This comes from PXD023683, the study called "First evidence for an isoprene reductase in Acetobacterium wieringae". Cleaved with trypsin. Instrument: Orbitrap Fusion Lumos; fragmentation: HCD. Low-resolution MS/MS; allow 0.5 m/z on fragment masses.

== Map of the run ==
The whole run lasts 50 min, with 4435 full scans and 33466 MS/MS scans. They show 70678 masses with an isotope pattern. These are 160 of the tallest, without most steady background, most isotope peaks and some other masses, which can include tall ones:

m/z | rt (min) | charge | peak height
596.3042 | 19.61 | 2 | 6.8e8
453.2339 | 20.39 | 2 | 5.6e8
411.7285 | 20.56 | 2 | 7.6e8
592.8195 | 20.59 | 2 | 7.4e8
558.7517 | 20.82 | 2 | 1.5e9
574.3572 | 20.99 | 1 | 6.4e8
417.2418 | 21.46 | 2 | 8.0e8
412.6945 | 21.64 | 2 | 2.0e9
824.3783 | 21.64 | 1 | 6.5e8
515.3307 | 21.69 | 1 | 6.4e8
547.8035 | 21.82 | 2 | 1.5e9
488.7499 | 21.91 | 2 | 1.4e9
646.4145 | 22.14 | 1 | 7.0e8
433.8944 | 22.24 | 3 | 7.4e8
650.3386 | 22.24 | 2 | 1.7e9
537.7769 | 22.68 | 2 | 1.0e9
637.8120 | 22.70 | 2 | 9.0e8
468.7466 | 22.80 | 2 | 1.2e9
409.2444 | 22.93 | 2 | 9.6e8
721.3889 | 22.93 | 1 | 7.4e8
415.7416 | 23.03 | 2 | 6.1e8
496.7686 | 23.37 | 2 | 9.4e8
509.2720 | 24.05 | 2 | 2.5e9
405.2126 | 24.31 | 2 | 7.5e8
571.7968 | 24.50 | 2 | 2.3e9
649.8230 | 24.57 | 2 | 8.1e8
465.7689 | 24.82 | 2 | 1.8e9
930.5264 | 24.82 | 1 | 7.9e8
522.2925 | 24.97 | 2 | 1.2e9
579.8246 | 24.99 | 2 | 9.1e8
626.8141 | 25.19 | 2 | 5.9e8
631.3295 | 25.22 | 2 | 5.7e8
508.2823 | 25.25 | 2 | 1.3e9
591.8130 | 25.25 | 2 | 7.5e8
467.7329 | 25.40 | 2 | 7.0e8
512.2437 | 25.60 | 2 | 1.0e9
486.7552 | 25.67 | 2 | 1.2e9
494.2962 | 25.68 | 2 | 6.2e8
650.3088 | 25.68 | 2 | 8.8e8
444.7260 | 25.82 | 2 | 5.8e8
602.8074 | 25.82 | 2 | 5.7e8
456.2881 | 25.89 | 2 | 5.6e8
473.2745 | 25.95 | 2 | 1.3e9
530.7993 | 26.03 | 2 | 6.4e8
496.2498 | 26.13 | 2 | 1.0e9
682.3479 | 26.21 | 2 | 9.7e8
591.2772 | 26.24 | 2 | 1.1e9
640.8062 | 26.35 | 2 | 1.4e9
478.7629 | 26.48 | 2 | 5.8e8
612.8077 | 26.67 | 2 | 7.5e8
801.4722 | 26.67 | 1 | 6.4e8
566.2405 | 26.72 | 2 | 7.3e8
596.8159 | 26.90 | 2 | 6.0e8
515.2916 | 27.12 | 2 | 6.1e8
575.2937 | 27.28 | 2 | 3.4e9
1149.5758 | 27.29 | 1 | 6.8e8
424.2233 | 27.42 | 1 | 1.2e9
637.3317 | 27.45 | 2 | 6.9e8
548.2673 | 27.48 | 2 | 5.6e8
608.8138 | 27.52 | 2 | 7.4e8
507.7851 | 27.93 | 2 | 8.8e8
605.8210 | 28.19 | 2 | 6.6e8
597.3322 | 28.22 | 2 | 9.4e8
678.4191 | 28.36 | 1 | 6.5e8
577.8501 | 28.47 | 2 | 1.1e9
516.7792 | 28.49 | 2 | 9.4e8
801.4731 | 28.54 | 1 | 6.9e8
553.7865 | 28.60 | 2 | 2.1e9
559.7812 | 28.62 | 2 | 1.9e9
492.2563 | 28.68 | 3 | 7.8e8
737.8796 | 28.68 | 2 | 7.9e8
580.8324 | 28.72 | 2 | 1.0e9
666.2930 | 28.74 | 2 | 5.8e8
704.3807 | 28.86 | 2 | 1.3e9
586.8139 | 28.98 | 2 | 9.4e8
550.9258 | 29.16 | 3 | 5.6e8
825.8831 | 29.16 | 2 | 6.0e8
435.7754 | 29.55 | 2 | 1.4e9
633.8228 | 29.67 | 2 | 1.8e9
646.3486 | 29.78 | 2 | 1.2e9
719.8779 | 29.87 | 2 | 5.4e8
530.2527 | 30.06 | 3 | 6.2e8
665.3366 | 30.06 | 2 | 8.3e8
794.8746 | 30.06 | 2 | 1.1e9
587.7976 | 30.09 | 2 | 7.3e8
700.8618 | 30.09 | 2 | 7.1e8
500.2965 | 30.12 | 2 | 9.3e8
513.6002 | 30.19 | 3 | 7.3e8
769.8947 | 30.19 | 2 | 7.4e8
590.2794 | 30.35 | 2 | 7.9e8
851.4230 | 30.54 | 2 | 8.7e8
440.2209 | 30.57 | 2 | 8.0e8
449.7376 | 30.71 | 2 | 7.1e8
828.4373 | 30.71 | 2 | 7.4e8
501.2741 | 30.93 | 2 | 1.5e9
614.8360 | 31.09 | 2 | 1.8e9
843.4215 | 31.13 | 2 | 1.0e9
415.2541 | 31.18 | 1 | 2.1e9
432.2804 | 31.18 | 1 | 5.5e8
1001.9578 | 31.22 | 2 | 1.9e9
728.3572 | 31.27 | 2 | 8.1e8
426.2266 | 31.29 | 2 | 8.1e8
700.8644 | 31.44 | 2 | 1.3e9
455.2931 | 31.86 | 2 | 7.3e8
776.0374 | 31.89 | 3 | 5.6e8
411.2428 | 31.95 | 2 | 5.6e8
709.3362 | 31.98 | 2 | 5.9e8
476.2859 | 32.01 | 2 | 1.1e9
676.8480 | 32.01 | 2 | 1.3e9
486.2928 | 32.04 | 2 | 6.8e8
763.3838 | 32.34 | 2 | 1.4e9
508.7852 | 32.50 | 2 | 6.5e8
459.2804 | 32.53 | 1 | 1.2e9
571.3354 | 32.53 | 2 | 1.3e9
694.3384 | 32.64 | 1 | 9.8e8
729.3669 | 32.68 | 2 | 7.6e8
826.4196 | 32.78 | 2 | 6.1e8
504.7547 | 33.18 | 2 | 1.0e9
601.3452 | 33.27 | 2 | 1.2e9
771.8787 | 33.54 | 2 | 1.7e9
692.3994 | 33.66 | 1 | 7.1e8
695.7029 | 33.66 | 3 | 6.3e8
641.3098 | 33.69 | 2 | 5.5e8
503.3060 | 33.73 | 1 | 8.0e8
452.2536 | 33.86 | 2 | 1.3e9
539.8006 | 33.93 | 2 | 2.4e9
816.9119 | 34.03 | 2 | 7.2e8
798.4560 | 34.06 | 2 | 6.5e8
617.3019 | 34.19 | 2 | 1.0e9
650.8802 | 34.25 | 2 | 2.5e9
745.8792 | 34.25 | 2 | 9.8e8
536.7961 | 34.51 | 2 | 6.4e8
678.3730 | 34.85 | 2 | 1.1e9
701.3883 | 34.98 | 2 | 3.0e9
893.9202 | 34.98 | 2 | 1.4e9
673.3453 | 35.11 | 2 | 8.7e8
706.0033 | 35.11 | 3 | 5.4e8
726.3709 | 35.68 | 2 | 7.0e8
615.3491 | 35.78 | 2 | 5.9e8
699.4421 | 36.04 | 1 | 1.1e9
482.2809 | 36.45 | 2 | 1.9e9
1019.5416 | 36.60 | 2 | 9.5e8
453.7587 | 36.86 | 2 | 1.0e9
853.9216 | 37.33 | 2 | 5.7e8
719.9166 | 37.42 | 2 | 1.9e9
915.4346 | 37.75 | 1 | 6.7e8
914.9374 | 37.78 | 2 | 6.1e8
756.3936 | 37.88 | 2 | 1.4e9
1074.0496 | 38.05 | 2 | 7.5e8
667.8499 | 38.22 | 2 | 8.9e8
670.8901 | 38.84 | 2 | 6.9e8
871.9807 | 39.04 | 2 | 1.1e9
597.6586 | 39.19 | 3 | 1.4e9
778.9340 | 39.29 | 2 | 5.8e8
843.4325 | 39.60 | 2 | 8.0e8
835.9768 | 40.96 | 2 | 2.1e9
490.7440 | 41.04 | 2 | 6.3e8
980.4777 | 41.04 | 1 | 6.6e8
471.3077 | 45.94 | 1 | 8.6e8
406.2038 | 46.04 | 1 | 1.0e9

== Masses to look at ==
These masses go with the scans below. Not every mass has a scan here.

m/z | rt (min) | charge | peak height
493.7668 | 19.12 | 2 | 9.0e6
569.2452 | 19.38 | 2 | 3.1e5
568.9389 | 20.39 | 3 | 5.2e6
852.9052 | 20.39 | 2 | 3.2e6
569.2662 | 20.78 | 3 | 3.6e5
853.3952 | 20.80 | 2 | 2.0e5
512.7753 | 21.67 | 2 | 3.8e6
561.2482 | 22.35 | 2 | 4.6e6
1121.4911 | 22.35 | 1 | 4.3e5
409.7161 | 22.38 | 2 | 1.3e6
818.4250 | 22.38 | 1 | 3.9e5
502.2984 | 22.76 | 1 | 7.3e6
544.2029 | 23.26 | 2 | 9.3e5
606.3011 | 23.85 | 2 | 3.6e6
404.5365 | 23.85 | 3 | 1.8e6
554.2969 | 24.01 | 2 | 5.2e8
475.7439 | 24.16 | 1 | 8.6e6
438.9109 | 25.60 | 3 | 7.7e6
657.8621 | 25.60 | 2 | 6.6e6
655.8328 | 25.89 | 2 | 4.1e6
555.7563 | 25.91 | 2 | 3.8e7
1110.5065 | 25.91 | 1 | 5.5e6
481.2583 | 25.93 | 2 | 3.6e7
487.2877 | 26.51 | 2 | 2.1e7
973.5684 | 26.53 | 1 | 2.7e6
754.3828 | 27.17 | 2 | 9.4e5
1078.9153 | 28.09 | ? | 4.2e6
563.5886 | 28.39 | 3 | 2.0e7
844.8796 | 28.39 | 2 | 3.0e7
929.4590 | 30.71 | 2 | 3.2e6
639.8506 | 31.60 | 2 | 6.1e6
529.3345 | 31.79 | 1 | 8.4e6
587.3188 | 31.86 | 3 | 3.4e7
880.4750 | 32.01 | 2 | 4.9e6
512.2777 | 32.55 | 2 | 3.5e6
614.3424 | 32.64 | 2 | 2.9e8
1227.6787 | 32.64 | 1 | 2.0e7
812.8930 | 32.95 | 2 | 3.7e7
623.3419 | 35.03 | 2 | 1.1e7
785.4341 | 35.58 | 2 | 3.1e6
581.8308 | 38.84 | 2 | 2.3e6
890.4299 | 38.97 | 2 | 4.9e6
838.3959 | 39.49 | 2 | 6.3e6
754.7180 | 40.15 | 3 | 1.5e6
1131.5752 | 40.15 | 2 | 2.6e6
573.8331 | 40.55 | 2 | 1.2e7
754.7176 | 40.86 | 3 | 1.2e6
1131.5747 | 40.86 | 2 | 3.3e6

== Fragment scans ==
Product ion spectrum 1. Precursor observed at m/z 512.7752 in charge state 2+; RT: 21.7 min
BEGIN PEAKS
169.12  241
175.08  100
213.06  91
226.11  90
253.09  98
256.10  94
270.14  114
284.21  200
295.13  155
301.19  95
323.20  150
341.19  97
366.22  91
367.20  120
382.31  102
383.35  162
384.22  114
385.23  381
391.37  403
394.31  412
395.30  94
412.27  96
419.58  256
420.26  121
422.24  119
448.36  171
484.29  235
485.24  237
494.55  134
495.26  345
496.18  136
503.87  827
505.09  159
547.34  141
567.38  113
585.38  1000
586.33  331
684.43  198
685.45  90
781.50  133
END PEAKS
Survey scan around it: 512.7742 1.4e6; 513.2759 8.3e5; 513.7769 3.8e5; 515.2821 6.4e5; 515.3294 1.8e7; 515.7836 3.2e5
Candidate: EGGPVTVTHK - 0.99
Fragment ions:
169.12 → b2-H2O+
226.11 → b3-H2O+
284.21 → y2+
323.20 → b4-H2O+
341.19 → b4+
367.20 → y3-H2O+
385.23 → y3+
391.37 → y7++
412.27 → a5+
422.24 → b5-H2O+
448.36 → y9++
484.29 → y4+
503.87 → precursor-H2O++
567.38 → y5-H2O+
585.38 → y5+
586.33 → y5+ isotope
684.43 → y6+
685.45 → y6+ isotope
781.50 → y7+

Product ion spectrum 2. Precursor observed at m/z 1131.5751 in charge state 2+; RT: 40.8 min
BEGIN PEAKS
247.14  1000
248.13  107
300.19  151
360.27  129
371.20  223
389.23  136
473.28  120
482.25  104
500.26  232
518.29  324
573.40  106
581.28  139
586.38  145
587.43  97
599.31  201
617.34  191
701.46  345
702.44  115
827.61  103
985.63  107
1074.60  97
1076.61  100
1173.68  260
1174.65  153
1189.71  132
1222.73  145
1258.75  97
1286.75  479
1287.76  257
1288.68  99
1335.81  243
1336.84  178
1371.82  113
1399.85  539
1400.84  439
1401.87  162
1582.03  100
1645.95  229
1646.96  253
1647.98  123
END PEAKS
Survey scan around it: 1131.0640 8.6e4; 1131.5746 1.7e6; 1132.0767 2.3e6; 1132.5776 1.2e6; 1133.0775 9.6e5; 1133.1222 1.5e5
Candidate: ESTAEVPLGFGTKPEM[+15.9949]VIIPM - 0.90
Fragment ions:
247.14 → y2+
300.19 → b3-H2O+
360.27 → y3+
371.20 → b4-H2O+
389.23 → b4+
473.28 → y4+
500.26 → b5-H2O+
518.29 → b5+
599.31 → b6-H2O+
617.34 → b6+
701.46 → y6-H2O+
702.44 → y6-H2O+ isotope
827.61 → b8+
1174.65 → y10+
1189.71 → b12+
1645.95 → y15+
1646.96 → y15+ isotope

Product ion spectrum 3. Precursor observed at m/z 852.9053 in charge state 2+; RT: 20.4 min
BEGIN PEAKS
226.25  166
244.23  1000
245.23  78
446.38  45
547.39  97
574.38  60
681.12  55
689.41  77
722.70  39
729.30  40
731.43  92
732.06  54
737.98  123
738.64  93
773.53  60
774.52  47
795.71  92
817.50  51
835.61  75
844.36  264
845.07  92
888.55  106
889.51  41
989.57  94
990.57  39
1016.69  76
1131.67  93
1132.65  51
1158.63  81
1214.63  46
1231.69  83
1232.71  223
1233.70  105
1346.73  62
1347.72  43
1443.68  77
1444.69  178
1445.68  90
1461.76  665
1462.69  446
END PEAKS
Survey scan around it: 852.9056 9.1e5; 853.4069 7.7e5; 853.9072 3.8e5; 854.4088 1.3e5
Candidate: DDNKTDKNNITSDPK - 0.99
Fragment ions:
226.25 → y2-H2O+
244.23 → y2+
446.38 → y4+
547.39 → y5+
574.38 → b5+
681.12 → y12++
689.41 → b6+
731.43 → b13++
737.98 → y13++
795.71 → y14++
817.50 → b7+
888.55 → y8+
889.51 → y8+ isotope
1016.69 → y9+
1131.67 → y10+
1132.65 → y10+ isotope
1158.63 → b10+
1214.63 → y11-H2O+
1231.69 → a11+
1232.71 → y11+
1233.70 → y11+ isotope
1346.73 → b12+
1347.72 → b12+ isotope
1443.68 → b13-H2O+
1444.69 → b13-NH3+
1445.68 → b13-NH3+ isotope
1461.76 → b13+
1462.69 → b13+ isotope

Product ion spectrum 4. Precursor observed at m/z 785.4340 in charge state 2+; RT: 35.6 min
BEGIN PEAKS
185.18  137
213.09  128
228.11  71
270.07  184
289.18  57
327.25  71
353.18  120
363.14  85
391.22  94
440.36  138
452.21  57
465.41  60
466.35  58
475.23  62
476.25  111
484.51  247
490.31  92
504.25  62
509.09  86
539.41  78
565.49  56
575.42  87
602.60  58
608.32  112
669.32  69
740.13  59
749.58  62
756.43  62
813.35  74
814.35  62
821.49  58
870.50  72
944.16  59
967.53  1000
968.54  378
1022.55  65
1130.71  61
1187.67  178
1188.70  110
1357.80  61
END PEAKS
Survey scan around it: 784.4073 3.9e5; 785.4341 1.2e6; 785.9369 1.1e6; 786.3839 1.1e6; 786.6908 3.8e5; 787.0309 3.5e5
Candidate: VLGLGYPGGPAIDAAAK - 0.99
Fragment ions:
185.18 → a2+
213.09 → b2+
270.07 → b3+
289.18 → y3+
440.36 → b5+
475.23 → y5+
484.51 → y11++
575.42 → a6+
756.43 → y8+
813.35 → y9+
870.50 → y10+
967.53 → y11+
968.54 → y11+ isotope
1130.71 → y12+
1187.67 → y13+
1188.70 → y13+ isotope
1357.80 → y15+

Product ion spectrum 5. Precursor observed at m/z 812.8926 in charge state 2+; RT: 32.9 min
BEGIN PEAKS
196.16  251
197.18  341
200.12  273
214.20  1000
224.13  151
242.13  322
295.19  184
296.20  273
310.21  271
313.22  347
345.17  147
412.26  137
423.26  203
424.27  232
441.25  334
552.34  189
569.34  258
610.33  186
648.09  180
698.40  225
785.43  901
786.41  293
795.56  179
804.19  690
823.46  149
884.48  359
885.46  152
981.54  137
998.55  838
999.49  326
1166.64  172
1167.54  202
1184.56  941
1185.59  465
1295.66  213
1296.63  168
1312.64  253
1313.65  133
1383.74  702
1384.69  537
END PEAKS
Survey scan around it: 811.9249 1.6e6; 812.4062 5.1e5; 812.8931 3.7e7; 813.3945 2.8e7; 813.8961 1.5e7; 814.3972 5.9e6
Candidate: QIAQWNVSEQMYK - 0.99
Fragment ions:
214.20 → a2+
224.13 → b2-H2O+
242.13 → b2+
295.19 → b3-H2O+
296.20 → b3-NH3+
310.21 → y2+
313.22 → b3+
423.26 → b4-H2O+ or y3-H2O+
424.27 → b4-NH3+
441.25 → y3+ or b4+
552.34 → y4-NH3+
569.34 → y4+
610.33 → b5-NH3+
698.40 → y5+
785.43 → y6+
786.41 → y6+ isotope
804.19 → precursor-H2O++
823.46 → b7-NH3+
884.48 → y7+
885.46 → y7+ isotope
981.54 → y8-NH3+
998.55 → y8+
999.49 → y8+ isotope
1166.64 → b10-H2O+
1167.54 → b10-NH3+ or y9-NH3+
1184.56 → y9+
1185.59 → y9+ isotope
1295.66 → y10-NH3+
1296.63 → y10-NH3+ isotope
1312.64 → y10+
1313.65 → y10+ isotope
1383.74 → y11+
1384.69 → y11+ isotope

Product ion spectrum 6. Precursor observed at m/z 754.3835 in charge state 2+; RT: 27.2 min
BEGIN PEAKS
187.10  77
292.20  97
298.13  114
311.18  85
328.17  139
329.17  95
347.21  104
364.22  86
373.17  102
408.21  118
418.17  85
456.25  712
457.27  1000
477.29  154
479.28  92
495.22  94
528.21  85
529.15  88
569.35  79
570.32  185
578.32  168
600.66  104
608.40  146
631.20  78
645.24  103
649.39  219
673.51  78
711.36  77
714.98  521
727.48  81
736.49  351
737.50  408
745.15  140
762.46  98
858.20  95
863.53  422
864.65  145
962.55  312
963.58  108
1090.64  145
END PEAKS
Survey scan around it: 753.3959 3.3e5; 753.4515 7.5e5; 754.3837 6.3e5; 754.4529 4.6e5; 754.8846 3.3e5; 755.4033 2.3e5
Candidate: NSN[+0.9840]TQVTIATTGTAK - 0.60 or N[+0.9840]SNTQVTIATTGTAK - 0.35
The site of the modification is ambiguous.
Fragment ions under the best match:
418.17 → b4+
477.29 → y5+
528.21 → b5-H2O+
529.15 → b5-NH3+
578.32 → y6+
645.24 → b6+
649.39 → y7+
762.46 → y8+
863.53 → y9+
864.65 → y9+ isotope
962.55 → y10+
963.58 → y10+ isotope
1090.64 → y11+

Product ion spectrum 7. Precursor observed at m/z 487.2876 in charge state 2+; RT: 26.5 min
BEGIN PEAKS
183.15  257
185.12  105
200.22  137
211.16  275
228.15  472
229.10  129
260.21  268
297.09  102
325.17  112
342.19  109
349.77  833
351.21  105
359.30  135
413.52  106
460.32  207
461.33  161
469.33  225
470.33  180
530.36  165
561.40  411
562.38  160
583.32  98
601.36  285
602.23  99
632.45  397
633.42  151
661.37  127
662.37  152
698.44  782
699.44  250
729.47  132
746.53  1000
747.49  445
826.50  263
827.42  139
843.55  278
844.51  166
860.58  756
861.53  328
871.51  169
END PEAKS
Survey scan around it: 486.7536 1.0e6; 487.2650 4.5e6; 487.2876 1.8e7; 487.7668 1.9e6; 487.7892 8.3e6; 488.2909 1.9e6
Candidate: LNNATTVLK - 0.99
Fragment ions:
200.22 → a2+
211.16 → b2-NH3+
228.15 → b2+
260.21 → y2+
325.17 → b3-NH3+
342.19 → b3+
359.30 → y3+
460.32 → y4+
561.40 → y5+
562.38 → y5+ isotope
632.45 → y6+
633.42 → y6+ isotope
729.47 → y7-NH3+
746.53 → y7+
747.49 → y7+ isotope
860.58 → y8+
861.53 → y8+ isotope

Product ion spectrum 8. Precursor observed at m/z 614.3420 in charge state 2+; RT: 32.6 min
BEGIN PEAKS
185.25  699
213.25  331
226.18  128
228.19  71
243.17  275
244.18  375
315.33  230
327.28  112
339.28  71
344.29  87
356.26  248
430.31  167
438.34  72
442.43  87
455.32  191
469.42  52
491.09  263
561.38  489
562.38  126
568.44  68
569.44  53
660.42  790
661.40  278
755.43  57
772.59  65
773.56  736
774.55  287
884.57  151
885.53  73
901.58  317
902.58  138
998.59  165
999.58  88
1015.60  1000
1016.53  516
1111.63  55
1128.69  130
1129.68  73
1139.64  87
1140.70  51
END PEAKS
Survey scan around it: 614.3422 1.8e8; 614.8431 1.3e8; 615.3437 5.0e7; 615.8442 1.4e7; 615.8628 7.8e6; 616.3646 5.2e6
Candidate: VLNQLVMDAPK - 0.99
Fragment ions:
185.25 → a2+
213.25 → b2+
226.18 → y2-H2O+
244.18 → y2+
315.33 → y3+
327.28 → b3+
430.31 → y4+
438.34 → b4-NH3+
442.43 → y8-H2O++
455.32 → b4+
561.38 → y5+
562.38 → y5+ isotope
568.44 → b5+
660.42 → y6+
661.40 → y6+ isotope
755.43 → y7-H2O+
773.56 → y7+
774.55 → y7+ isotope
884.57 → y8-NH3+
901.58 → y8+
902.58 → y8+ isotope
998.59 → y9-NH3+
999.58 → y9-NH3+ isotope
1015.60 → y9+
1016.53 → y9+ isotope
1111.63 → y10-NH3+
1128.69 → y10+
1129.68 → y10+ isotope

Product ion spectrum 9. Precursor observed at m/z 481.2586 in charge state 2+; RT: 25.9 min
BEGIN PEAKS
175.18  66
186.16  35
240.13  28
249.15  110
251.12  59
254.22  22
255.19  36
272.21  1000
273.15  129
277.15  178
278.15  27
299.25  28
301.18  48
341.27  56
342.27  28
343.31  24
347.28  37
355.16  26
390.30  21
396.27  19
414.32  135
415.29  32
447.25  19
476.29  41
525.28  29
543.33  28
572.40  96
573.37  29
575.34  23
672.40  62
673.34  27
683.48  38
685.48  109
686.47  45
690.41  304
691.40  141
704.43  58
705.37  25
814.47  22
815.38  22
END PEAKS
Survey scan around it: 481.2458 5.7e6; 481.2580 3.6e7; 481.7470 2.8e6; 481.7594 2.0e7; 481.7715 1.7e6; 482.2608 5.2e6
Candidate: FEIGKDPR - 0.99
Fragment ions:
175.18 → y1+
249.15 → a2+
254.22 → y2-H2O+
255.19 → y2-NH3+
272.21 → y2+
277.15 → b2+
390.30 → b3+
447.25 → b4+
572.40 → y5+
573.37 → y5+ isotope
575.34 → b5+
672.40 → b6-H2O+
685.48 → y6+
686.47 → y6+ isotope
690.41 → b6+
691.40 → b6+ isotope
814.47 → y7+

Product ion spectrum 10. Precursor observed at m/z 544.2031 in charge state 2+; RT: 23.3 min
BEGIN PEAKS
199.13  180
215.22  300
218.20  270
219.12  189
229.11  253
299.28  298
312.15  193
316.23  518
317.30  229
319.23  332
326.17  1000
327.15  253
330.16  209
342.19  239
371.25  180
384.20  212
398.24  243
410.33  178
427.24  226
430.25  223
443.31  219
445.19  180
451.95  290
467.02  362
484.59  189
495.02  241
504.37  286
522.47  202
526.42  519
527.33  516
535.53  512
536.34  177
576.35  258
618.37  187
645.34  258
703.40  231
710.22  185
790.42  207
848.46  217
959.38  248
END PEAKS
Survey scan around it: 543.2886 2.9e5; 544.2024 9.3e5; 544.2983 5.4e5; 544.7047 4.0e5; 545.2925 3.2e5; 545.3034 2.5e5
Candidate: unknown

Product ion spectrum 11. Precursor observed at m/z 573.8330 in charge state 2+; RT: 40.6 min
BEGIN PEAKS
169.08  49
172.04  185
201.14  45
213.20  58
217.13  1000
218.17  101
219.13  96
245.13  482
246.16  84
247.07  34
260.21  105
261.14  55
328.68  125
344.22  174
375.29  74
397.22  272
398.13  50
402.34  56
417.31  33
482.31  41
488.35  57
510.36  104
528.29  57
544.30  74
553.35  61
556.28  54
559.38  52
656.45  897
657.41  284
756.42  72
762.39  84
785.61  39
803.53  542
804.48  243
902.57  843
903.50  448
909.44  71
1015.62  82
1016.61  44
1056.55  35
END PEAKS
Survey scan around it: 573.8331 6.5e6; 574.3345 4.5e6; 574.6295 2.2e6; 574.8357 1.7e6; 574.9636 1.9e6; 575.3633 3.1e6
Candidate: MIVFPAIDLK - 0.99
Fragment ions:
217.13 → a2+
245.13 → b2+
260.21 → y2+
328.68 → y6++
344.22 → b3+
375.29 → y3+
402.34 → y7++
488.35 → y4+
559.38 → y5+
656.45 → y6+
657.41 → y6+ isotope
785.61 → y7-H2O+
803.53 → y7+
804.48 → y7+ isotope
902.57 → y8+
903.50 → y8+ isotope
1015.62 → y9+
1016.61 → y9+ isotope

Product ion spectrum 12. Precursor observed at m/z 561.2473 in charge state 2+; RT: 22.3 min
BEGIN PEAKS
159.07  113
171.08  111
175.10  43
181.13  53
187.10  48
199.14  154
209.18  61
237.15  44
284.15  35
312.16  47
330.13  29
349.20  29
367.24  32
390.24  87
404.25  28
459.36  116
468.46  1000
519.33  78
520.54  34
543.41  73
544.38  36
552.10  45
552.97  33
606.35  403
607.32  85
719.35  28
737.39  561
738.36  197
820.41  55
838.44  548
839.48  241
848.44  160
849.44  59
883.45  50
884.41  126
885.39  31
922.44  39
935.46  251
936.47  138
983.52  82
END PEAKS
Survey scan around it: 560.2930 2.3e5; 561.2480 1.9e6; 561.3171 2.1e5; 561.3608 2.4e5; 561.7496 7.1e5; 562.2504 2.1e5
Candidate: DAPTMSESQR - 0.99
Fragment ions:
159.07 → a2+
175.10 → y1+
187.10 → b2+
284.15 → b3+
367.24 → b4-H2O+
390.24 → y3+
459.36 → y8-H2O++
468.46 → y8++
519.33 → y4+
606.35 → y5+
607.32 → y5+ isotope
719.35 → y6-H2O+
737.39 → y6+
738.36 → y6+ isotope
820.41 → y7-H2O+
838.44 → y7+
839.48 → y7+ isotope
935.46 → y8+
936.47 → y8+ isotope

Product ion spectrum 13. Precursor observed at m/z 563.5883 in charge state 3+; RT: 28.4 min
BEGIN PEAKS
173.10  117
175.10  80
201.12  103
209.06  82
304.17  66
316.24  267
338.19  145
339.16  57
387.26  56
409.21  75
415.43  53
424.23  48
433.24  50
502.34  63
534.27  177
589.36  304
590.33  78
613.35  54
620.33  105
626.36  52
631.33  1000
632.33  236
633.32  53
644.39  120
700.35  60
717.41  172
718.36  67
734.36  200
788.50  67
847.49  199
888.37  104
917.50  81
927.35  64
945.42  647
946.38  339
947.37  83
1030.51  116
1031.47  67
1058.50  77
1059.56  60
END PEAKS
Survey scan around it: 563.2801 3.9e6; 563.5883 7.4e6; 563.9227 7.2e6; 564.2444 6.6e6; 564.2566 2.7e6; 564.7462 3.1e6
Candidate: ERGWDEDGIPTEER - 0.99
Fragment ions:
175.10 → y1+
304.17 → y2+
316.24 → y5++
387.26 → b6++
433.24 → y3+
534.27 → y4+
613.35 → y5-H2O+
626.36 → b5-H2O+
631.33 → y5+
632.33 → y5+ isotope
644.39 → b5+
888.37 → b7+
927.35 → b8-H2O+
945.42 → b8+
946.38 → b8+ isotope
1030.51 → a9+
1058.50 → b9+
1059.56 → b9+ isotope

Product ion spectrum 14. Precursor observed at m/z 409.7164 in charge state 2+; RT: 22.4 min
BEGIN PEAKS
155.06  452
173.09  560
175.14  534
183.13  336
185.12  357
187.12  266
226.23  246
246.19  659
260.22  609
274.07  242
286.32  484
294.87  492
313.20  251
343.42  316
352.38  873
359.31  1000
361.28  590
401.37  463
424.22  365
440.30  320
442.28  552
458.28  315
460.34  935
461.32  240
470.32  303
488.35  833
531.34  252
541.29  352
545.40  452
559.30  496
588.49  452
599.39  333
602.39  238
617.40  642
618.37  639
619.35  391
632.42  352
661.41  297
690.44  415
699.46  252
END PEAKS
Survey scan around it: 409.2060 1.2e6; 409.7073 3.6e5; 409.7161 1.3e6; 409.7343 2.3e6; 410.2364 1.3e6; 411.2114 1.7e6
Candidate: EGSGEVIK - 0.90
Fragment ions:
187.12 → b2+
246.19 → a3+
260.22 → y2+
274.07 → b3+
313.20 → b4-H2O+
359.31 → y3+
488.35 → y4+
531.34 → a6+
541.29 → b6-H2O+
545.40 → y5+
559.30 → b6+
632.42 → y6+

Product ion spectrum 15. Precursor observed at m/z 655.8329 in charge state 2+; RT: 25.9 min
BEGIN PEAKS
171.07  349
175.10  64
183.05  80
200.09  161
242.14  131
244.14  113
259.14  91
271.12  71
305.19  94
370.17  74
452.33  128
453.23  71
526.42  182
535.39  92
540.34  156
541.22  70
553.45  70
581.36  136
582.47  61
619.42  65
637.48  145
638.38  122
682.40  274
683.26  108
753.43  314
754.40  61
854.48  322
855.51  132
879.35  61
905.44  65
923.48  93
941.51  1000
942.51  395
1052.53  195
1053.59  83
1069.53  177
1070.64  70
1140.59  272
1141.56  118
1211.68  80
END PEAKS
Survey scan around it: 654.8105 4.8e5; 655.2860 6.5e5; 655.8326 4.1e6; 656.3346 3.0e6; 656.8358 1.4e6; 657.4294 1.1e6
Candidate: VAAQSTATEFSAK - 0.99
Fragment ions:
171.07 → b2+
242.14 → b3+
305.19 → y3+
370.17 → b4+
452.33 → y4+
526.42 → y10-H2O++
535.39 → y10++
540.34 → b6-H2O+
581.36 → y5+
582.47 → y5+ isotope
682.40 → y6+
683.26 → y6+ isotope
753.43 → y7+
754.40 → y7+ isotope
854.48 → y8+
855.51 → y8+ isotope
923.48 → y9-H2O+
941.51 → y9+
942.51 → y9+ isotope
1052.53 → y10-NH3+
1053.59 → y10-NH3+ isotope
1069.53 → y10+
1070.64 → y10+ isotope
1140.59 → y11+
1141.56 → y11+ isotope
1211.68 → y12+

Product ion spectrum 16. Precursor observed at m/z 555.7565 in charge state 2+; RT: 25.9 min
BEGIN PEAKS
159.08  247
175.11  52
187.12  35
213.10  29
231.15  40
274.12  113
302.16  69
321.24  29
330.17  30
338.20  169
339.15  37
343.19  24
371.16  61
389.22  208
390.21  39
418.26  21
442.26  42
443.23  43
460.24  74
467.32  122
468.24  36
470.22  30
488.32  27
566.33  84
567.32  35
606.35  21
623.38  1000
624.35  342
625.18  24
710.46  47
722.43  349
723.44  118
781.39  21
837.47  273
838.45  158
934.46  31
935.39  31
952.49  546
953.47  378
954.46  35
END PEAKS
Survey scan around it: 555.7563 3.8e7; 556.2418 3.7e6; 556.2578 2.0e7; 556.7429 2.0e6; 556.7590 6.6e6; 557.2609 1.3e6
Candidate: SADDVGVEYR - 0.99
Fragment ions:
159.08 → b2+
175.11 → y1+
274.12 → b3+
321.24 → y2-NH3+
338.20 → y2+
371.16 → b4-H2O+
389.22 → b4+
390.21 → b4+ isotope
460.24 → a5+
467.32 → y3+
468.24 → y3+ isotope
470.22 → b5-H2O+
488.32 → b5+
566.33 → y4+
567.32 → y4+ isotope
606.35 → y5-NH3+
623.38 → y5+
624.35 → y5+ isotope
722.43 → y6+
723.44 → y6+ isotope
837.47 → y7+
838.45 → y7+ isotope
934.46 → y8-H2O+
935.39 → y8-NH3+
952.49 → y8+
953.47 → y8+ isotope

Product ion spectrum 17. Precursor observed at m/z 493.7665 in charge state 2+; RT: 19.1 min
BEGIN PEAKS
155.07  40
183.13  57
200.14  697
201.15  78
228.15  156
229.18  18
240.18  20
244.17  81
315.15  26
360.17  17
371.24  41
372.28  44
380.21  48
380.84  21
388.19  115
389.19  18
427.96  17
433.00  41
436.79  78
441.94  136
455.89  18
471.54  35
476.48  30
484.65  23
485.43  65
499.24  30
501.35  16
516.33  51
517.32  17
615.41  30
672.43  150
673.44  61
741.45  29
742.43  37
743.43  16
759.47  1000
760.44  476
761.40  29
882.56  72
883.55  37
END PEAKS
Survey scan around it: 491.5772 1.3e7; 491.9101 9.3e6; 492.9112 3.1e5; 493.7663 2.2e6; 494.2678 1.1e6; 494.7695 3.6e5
Candidate: NISGNEKPK - 0.99
Fragment ions:
200.14 → a2+
228.15 → b2+
244.17 → y2+
315.15 → b3+
380.21 → y7++
436.79 → y8++
672.43 → y6+
673.44 → y6+ isotope
741.45 → y7-H2O+
742.43 → y7-NH3+
743.43 → b7+
759.47 → y7+
760.44 → y7+ isotope

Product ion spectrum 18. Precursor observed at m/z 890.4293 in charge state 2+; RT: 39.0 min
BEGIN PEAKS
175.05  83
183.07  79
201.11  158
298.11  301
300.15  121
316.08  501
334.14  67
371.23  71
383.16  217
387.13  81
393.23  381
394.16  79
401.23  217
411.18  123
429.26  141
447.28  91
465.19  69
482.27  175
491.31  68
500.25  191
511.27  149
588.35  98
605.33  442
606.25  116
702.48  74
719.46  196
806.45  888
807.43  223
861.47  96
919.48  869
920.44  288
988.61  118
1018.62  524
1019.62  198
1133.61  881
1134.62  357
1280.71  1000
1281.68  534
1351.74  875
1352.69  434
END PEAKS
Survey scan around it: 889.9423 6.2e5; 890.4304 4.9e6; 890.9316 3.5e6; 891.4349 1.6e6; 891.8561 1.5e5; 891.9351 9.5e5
Candidate: EADIAFDVISNPDFAR - 0.99
Fragment ions:
175.05 → y1+
183.07 → b2-H2O+
201.11 → b2+
298.11 → b3-H2O+
316.08 → b3+
393.23 → y3+
394.16 → y3+ isotope
401.23 → a4+
411.18 → b4-H2O+
429.26 → b4+
482.27 → b5-H2O+
491.31 → y4-NH3+
500.25 → b5+
588.35 → y5-NH3+
605.33 → y5+
606.25 → y5+ isotope
702.48 → y6-NH3+
719.46 → y6+
806.45 → y7+
807.43 → y7+ isotope
861.47 → b8+
919.48 → y8+
920.44 → y8+ isotope
1018.62 → y9+
1019.62 → y9+ isotope
1133.61 → y10+
1134.62 → y10+ isotope
1280.71 → y11+
1281.68 → y11+ isotope
1351.74 → y12+
1352.69 → y12+ isotope

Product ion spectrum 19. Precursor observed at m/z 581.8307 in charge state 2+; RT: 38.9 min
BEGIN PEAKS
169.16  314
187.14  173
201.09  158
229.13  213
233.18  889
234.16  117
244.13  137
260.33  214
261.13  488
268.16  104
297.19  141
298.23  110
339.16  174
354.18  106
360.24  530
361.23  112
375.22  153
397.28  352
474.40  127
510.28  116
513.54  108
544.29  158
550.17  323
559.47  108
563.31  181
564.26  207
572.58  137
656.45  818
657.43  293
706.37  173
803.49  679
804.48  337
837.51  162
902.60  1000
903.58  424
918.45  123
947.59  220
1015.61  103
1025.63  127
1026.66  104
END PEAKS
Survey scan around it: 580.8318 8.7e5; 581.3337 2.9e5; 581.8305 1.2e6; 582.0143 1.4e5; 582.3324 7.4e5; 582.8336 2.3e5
Compared with scan 11, this peptide measures about 16.00 Da heavier. The peaks in common include that scan's y2+, y3+, y5+, y6+, y7+, y8+ and y9+. Moved by the same mass: that scan's b2+ to 261.13, b3+ to 360.24.
Candidate: M[+15.9949]IVFPAIDLK - 0.99
Fragment ions:
233.18 → a2+
244.13 → b2-NH3+
260.33 → y2+
261.13 → b2+
360.24 → b3+
361.23 → b3+ isotope
375.22 → y3+
559.47 → y5+
656.45 → y6+
803.49 → y7+
804.48 → y7+ isotope
902.60 → y8+
1015.61 → y9+

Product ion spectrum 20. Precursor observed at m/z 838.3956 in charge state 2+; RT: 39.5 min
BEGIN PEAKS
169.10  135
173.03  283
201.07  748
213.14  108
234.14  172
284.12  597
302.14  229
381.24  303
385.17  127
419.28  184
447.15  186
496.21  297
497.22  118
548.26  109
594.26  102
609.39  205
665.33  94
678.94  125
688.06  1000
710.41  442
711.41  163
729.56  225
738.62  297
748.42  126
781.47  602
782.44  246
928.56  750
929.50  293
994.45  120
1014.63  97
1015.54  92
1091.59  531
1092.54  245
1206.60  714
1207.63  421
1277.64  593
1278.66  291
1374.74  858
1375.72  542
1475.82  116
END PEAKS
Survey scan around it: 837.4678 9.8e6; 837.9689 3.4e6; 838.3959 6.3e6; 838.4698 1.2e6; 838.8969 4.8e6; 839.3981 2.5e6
Candidate: AETPADYFATLDFSK - 0.99
Fragment ions:
173.03 → a2+
201.07 → b2+
234.14 → y2+
284.12 → b3-H2O+
302.14 → b3+
381.24 → y3+
496.21 → y4+
497.22 → y4+ isotope
609.39 → y5+
678.94 → y12-H2O++
688.06 → y12++
710.41 → y6+
711.41 → y6+ isotope
729.56 → y13-H2O++
738.62 → y13++
748.42 → b7+
781.47 → y7+
782.44 → y7+ isotope
928.56 → y8+
929.50 → y8+ isotope
1091.59 → y9+
1092.54 → y9+ isotope
1206.60 → y10+
1207.63 → y10+ isotope
1277.64 → y11+
1278.66 → y11+ isotope
1374.74 → y12+
1375.72 → y12+ isotope
1475.82 → y13+

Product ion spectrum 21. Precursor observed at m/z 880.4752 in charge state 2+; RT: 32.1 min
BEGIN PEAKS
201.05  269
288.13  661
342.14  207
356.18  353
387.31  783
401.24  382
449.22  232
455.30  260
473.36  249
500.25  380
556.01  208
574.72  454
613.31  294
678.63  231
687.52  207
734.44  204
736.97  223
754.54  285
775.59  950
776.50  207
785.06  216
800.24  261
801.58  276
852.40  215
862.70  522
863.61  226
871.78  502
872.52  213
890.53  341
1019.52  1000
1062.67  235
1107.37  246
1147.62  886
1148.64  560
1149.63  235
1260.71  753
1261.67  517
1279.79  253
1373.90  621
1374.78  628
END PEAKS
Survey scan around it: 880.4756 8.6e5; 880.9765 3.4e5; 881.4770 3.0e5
Candidate: SAEVLLKEDGSTELIR - 0.99
Fragment ions:
288.13 → y2+ or b3+
387.31 → b4+
401.24 → y3+
500.25 → b5+
574.72 → y10++
613.31 → b6+
678.63 → y12-H2O++
687.52 → y12++
736.97 → y13++ or b14++
775.59 → y7+
776.50 → y7+ isotope
801.58 → y14++
852.40 → b8-H2O+
871.78 → precursor-H2O++
890.53 → y8+
1019.52 → y9+
1147.62 → y10+
1148.64 → y10+ isotope
1260.71 → y11+
1261.67 → y11+ isotope
1373.90 → y12+
1374.78 → y12+ isotope

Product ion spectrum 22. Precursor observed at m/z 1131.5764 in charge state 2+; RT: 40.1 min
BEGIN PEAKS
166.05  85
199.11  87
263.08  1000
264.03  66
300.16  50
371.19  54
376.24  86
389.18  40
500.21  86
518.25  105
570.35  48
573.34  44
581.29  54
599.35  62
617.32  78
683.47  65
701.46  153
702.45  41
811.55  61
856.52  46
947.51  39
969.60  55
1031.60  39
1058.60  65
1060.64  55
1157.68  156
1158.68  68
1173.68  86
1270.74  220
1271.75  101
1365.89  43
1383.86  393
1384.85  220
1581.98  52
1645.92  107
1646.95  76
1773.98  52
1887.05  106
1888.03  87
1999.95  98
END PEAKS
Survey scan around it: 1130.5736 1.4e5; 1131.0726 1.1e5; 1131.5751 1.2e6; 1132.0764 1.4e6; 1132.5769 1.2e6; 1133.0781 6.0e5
Same precursor as scan 2. A modification may sit on another residue here, which would move the fragments between the two sites. Shared peaks include that scan's b4+, b5+, b6+ and y15+.
Candidate: ESTAEVPLGFGTKPEMVIIPM[+15.9949] - 0.90
Fragment ions:
166.05 → y1+
199.11 → b2-H2O+
263.08 → y2+
300.16 → b3-H2O+
371.19 → b4-H2O+
376.24 → y3+
389.18 → b4+
500.21 → b5-H2O+
518.25 → b5+
570.35 → y5-H2O+
599.35 → b6-H2O+
617.32 → b6+
701.46 → y6-H2O+
702.45 → y6-H2O+ isotope
856.52 → a9+
1031.60 → b10+
1060.64 → a11+
1157.68 → y10-NH3+
1158.68 → y10-NH3+ isotope
1645.92 → y15+
1646.95 → y15+ isotope
1773.98 → b17+
1887.05 → b18+
1888.03 → b18+ isotope
1999.95 → b19+

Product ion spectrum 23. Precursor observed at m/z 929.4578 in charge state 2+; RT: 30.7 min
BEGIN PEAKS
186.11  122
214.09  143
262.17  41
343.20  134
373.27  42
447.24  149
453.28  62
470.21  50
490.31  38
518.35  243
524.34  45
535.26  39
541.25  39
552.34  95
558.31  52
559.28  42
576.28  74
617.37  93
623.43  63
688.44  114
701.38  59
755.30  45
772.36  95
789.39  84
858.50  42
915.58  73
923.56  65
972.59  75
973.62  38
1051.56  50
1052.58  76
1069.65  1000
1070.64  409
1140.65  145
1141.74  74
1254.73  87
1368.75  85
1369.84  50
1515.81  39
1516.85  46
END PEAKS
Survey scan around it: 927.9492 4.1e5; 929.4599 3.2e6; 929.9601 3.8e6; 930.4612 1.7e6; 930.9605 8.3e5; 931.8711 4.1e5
Candidate: NVEFNNAPGGGIAVAGNEK - 0.99
Fragment ions:
186.11 → a2+
214.09 → b2+
343.20 → b3+
373.27 → y3-NH3+
447.24 → y4+
490.31 → b4+
518.35 → y5+
535.26 → y12++
576.28 → a5+
617.37 → y6+
688.44 → y7+
701.38 → b6-NH3+
772.36 → b7-NH3+
789.39 → b7+
915.58 → y10+
972.59 → y11+
973.62 → y11+ isotope
1051.56 → y12-H2O+
1052.58 → y12-NH3+
1069.65 → y12+
1070.64 → y12+ isotope
1140.65 → y13+
1141.74 → y13+ isotope
1254.73 → y14+
1368.75 → y15+
1369.84 → y15+ isotope
1515.81 → y16+
1516.85 → y16+ isotope

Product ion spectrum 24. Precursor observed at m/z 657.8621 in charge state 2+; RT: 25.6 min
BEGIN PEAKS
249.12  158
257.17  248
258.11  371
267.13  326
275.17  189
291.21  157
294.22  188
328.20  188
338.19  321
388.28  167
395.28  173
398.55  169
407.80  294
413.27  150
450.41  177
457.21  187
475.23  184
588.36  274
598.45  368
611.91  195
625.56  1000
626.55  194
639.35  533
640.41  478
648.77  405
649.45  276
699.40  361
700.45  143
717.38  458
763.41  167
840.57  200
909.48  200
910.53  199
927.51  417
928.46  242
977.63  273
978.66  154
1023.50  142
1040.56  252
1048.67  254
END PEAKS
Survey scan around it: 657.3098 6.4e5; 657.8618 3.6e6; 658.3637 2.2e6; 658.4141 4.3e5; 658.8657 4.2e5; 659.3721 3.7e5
Candidate: EHAHIEPIIQK - 0.99
Fragment ions:
249.12 → b2-H2O+
257.17 → y2-H2O+
267.13 → b2+
275.17 → y2+
338.19 → b3+
388.28 → y3+
407.80 → b7++
457.21 → b4-H2O+
475.23 → b4+
588.36 → b5+
598.45 → y5+
648.77 → precursor-H2O++
699.40 → b6-H2O+
700.45 → b6-H2O+ isotope
717.38 → b6+
840.57 → y7+
909.48 → b8-H2O+
927.51 → b8+
928.46 → b8+ isotope
977.63 → y8+
978.66 → y8+ isotope
1040.56 → b9+
1048.67 → y9+

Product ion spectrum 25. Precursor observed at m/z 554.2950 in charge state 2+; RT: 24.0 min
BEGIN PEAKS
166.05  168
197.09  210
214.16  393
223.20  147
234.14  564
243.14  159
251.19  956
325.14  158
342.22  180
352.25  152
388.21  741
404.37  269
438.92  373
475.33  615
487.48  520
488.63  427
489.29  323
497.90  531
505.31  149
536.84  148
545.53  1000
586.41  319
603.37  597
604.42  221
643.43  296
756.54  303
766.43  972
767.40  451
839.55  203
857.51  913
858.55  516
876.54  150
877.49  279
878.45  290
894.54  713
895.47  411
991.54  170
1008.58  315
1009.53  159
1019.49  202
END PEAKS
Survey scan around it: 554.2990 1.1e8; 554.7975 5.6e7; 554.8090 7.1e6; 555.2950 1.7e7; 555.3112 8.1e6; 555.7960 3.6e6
Candidate: VNQYQAGISK - 0.99
Fragment ions:
197.09 → b2-NH3+
214.16 → b2+
234.14 → y2+
325.14 → b3-NH3+
342.22 → b3+
404.37 → y4+
475.33 → y5+
505.31 → b4+
545.53 → precursor-H2O++
603.37 → y6+
604.42 → y6+ isotope
766.43 → y7+
767.40 → y7+ isotope
876.54 → y8-H2O+
877.49 → y8-NH3+
894.54 → y8+
895.47 → y8+ isotope
991.54 → y9-NH3+
1008.58 → y9+
1009.53 → y9+ isotope

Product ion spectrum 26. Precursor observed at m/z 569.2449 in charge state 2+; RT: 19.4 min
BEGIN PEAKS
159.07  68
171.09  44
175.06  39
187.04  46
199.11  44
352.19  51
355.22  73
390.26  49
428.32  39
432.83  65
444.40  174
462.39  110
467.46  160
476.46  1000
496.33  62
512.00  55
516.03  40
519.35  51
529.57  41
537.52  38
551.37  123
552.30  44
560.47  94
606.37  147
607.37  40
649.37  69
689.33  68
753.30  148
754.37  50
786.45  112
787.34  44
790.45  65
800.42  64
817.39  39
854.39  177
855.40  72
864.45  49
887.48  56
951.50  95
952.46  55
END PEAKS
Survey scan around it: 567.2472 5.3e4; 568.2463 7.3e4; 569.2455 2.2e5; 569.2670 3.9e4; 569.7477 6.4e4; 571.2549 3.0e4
Against scan 12, this peptide measures about 16.00 Da heavier. The peaks in common include scan 12's b2+, y1+, y3+, y4+ and y5+. Moved by the same mass, divided by the ion's charge: that scan's y6+ to 753.30, y7+ to 854.39, y8+ to 951.50, y8++ to 476.46.
Candidate: DAPTM[+15.9949]SESQR - 0.99
Fragment ions:
159.07 → a2+
175.06 → y1+
187.04 → b2+
390.26 → y3+
467.46 → y8-H2O++
476.46 → y8++
519.35 → y4+
560.47 → precursor-H2O++
606.37 → y5+
607.37 → y5+ isotope
753.30 → y6+
754.37 → y6+ isotope
817.39 → b8-H2O+
854.39 → y7+
855.40 → y7+ isotope
951.50 → y8+
952.46 → y8+ isotope

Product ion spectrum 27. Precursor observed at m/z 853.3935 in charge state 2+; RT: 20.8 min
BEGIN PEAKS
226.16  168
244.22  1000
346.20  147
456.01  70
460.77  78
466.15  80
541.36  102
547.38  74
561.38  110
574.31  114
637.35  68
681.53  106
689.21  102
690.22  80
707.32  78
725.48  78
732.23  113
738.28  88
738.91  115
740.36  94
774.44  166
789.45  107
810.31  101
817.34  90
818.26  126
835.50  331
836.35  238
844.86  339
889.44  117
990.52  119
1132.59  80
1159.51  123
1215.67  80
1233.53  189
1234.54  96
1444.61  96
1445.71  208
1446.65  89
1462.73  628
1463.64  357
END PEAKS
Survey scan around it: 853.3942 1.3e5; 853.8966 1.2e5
Relative to scan 3, the neutral mass is about 0.98 Da heavier. Shared peaks include that scan's b5+, b6+, b7+, y2+, y5+, y12++ and y13++.
Candidate: DDNKTDKN[+0.9840]NITSDPK - 0.85 or DDNKTDKNN[+0.9840]ITSDPK - 0.10
The site of the modification is ambiguous.
Fragment ions under the best match:
226.16 → y2-H2O+
244.22 → y2+
456.01 → b4-NH3+
547.38 → y5+
574.31 → b5+
681.53 → y12++
689.21 → b6+
738.28 → y13++
774.44 → y7+
817.34 → b7+
889.44 → y8+
1132.59 → y10+
1159.51 → b10+
1215.67 → y11-H2O+
1233.53 → y11+
1234.54 → y11+ isotope
1444.61 → b13-H2O+
1445.71 → b13-NH3+
1446.65 → b13-NH3+ isotope
1462.73 → b13+
1463.64 → b13+ isotope

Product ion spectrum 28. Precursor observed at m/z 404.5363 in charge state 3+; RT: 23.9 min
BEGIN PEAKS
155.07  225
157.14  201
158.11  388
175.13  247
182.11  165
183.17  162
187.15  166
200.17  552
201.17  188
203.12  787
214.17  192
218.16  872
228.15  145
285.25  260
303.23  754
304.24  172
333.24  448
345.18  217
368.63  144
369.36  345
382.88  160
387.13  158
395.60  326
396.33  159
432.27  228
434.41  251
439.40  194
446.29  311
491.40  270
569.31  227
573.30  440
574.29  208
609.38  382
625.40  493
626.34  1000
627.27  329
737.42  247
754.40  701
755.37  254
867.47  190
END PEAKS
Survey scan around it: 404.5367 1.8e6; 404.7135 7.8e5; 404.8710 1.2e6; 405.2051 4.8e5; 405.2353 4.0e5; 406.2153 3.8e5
Candidate: MVNLQGHEQR - 0.99
Fragment ions:
157.14 → y1-H2O+
158.11 → y1-NH3+
175.13 → y1+
203.12 → a2+
303.23 → y2+
345.18 → b3+
432.27 → y3+
434.41 → y7++
446.29 → b8-H2O++
491.40 → y8++
569.31 → y4+
626.34 → y5+
627.27 → y5+ isotope
754.40 → y6+
755.37 → y6+ isotope
867.47 → y7+

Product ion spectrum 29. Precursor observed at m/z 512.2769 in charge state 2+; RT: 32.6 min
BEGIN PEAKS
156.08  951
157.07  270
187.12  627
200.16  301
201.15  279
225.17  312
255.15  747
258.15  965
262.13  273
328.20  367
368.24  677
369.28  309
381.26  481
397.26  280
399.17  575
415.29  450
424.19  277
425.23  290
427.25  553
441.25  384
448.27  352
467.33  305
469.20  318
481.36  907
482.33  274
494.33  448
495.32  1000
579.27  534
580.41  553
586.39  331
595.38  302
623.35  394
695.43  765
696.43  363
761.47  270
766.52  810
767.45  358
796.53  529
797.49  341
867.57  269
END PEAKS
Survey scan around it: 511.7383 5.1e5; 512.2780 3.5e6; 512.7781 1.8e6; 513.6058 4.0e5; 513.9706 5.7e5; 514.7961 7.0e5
Candidate: AGEADVLLVH - 0.99
Fragment ions:
156.08 → y1+
255.15 → y2+
258.15 → b3+
368.24 → y3+
448.27 → y8++
481.36 → y4+
482.33 → y4+ isotope
580.41 → y5+
695.43 → y6+
696.43 → y6+ isotope
766.52 → y7+
767.45 → y7+ isotope

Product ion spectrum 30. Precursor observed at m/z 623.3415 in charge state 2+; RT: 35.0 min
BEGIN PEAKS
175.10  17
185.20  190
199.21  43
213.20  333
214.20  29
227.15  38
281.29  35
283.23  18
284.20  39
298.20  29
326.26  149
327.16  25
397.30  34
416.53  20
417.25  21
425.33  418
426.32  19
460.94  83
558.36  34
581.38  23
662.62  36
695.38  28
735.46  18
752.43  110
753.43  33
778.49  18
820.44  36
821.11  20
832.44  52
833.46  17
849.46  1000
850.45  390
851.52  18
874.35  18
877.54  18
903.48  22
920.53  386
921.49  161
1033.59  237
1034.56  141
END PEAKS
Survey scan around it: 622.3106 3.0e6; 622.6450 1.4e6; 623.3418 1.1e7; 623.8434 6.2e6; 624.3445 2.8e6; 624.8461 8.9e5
Candidate: VLIAPGNFQMR - 0.99
Fragment ions:
175.10 → y1+
185.20 → a2+
213.20 → b2+
298.20 → a3+
326.26 → b3+
397.30 → b4+
417.25 → y3-NH3+
425.33 → y7++
460.94 → y8++
581.38 → y4+
695.38 → y5+
752.43 → y6+
753.43 → y6+ isotope
832.44 → y7-NH3+
833.46 → y7-NH3+ isotope
849.46 → y7+
850.45 → y7+ isotope
903.48 → y8-NH3+
920.53 → y8+
921.49 → y8+ isotope
1033.59 → y9+
1034.56 → y9+ isotope

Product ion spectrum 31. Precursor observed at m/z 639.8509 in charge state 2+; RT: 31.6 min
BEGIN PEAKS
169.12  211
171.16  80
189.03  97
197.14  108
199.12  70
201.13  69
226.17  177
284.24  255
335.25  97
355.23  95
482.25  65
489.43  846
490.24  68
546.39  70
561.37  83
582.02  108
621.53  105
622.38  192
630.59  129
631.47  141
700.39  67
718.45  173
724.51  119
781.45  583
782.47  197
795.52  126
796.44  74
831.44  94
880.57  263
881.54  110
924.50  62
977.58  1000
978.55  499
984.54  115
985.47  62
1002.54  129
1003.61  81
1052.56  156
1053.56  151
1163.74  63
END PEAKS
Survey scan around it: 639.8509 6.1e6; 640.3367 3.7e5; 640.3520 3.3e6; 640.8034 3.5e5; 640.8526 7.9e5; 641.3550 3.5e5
Candidate: STIPVGYTEAIK - 0.99
Fragment ions:
171.16 → b2-H2O+
189.03 → b2+
284.24 → b3-H2O+
489.43 → y9++
561.37 → y5+
700.39 → b7-H2O+
718.45 → b7+
724.51 → y6+
781.45 → y7+
782.47 → y7+ isotope
880.57 → y8+
881.54 → y8+ isotope
977.58 → y9+
978.55 → y9+ isotope

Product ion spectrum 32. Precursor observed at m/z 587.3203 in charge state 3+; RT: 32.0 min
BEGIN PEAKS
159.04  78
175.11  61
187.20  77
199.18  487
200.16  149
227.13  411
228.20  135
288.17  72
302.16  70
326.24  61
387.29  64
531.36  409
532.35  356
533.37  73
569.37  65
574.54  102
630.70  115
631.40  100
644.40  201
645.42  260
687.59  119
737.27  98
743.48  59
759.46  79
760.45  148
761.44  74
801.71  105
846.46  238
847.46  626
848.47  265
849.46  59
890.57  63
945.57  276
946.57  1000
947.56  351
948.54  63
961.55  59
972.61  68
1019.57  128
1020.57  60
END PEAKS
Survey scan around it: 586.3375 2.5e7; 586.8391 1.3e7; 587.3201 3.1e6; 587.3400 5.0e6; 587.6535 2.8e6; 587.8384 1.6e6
The same neutral mass as scan 21, in a different charge state and at about the same time. Shared peaks include that scan's b4+, y8+, y9+, y10++, y12++ and y14++.
Candidate: SAEVLLKEDGSTELIR - 0.90
Fragment ions:
159.04 → b2+
175.11 → y1+
387.29 → b4+
574.54 → y10++
630.70 → y11++
631.40 → y5+
687.59 → y12++
737.27 → y13++ or b14++
801.71 → y14++
890.57 → y8+
1019.57 → y9+
1020.57 → y9+ isotope

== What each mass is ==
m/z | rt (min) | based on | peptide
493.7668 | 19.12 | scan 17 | NISGNEKPK
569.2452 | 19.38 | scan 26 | DAPTM[+15.9949]SESQR
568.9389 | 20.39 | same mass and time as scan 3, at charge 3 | DDNKTDKNNITSDPK
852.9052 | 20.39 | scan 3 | DDNKTDKNNITSDPK
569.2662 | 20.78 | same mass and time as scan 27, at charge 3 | DDNKTDKN[+0.9840]NITSDPK (site uncertain)
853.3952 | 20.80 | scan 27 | DDNKTDKN[+0.9840]NITSDPK (site uncertain)
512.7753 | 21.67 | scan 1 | EGGPVTVTHK
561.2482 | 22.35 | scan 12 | DAPTMSESQR
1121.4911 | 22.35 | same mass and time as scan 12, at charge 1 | DAPTMSESQR
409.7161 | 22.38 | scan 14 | EGSGEVIK
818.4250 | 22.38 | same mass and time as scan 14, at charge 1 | EGSGEVIK
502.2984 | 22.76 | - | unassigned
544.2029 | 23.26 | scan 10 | unassigned
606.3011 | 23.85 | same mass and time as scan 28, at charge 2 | MVNLQGHEQR
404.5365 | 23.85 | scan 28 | MVNLQGHEQR
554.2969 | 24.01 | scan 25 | VNQYQAGISK
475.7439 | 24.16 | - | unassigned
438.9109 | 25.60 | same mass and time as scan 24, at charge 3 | EHAHIEPIIQK
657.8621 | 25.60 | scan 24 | EHAHIEPIIQK
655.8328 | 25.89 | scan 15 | VAAQSTATEFSAK
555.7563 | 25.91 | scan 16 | SADDVGVEYR
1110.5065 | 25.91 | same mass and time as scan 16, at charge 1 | SADDVGVEYR
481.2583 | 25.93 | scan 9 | FEIGKDPR
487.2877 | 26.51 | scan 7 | LNNATTVLK
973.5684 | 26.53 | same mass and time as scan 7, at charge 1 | LNNATTVLK
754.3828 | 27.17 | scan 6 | NSN[+0.9840]TQVTIATTGTAK (site uncertain)
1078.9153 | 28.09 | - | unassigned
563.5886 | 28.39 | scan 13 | ERGWDEDGIPTEER
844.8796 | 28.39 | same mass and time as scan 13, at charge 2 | ERGWDEDGIPTEER
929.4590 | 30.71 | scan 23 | NVEFNNAPGGGIAVAGNEK
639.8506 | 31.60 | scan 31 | STIPVGYTEAIK
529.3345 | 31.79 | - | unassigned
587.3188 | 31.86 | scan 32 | SAEVLLKEDGSTELIR
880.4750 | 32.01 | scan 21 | SAEVLLKEDGSTELIR
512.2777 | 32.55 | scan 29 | AGEADVLLVH
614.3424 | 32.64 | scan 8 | VLNQLVMDAPK
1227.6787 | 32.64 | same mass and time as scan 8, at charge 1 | VLNQLVMDAPK
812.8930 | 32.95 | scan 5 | QIAQWNVSEQMYK
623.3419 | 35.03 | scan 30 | VLIAPGNFQMR
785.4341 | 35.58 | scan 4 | VLGLGYPGGPAIDAAAK
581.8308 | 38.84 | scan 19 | M[+15.9949]IVFPAIDLK
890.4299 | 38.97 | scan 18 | EADIAFDVISNPDFAR
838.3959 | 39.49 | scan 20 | AETPADYFATLDFSK
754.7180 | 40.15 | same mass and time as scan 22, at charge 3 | ESTAEVPLGFGTKPEMVIIPM[+15.9949]
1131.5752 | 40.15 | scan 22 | ESTAEVPLGFGTKPEMVIIPM[+15.9949]
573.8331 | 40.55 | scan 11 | MIVFPAIDLK
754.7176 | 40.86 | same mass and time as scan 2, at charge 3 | ESTAEVPLGFGTKPEM[+15.9949]VIIPM
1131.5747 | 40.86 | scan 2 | ESTAEVPLGFGTKPEM[+15.9949]VIIPM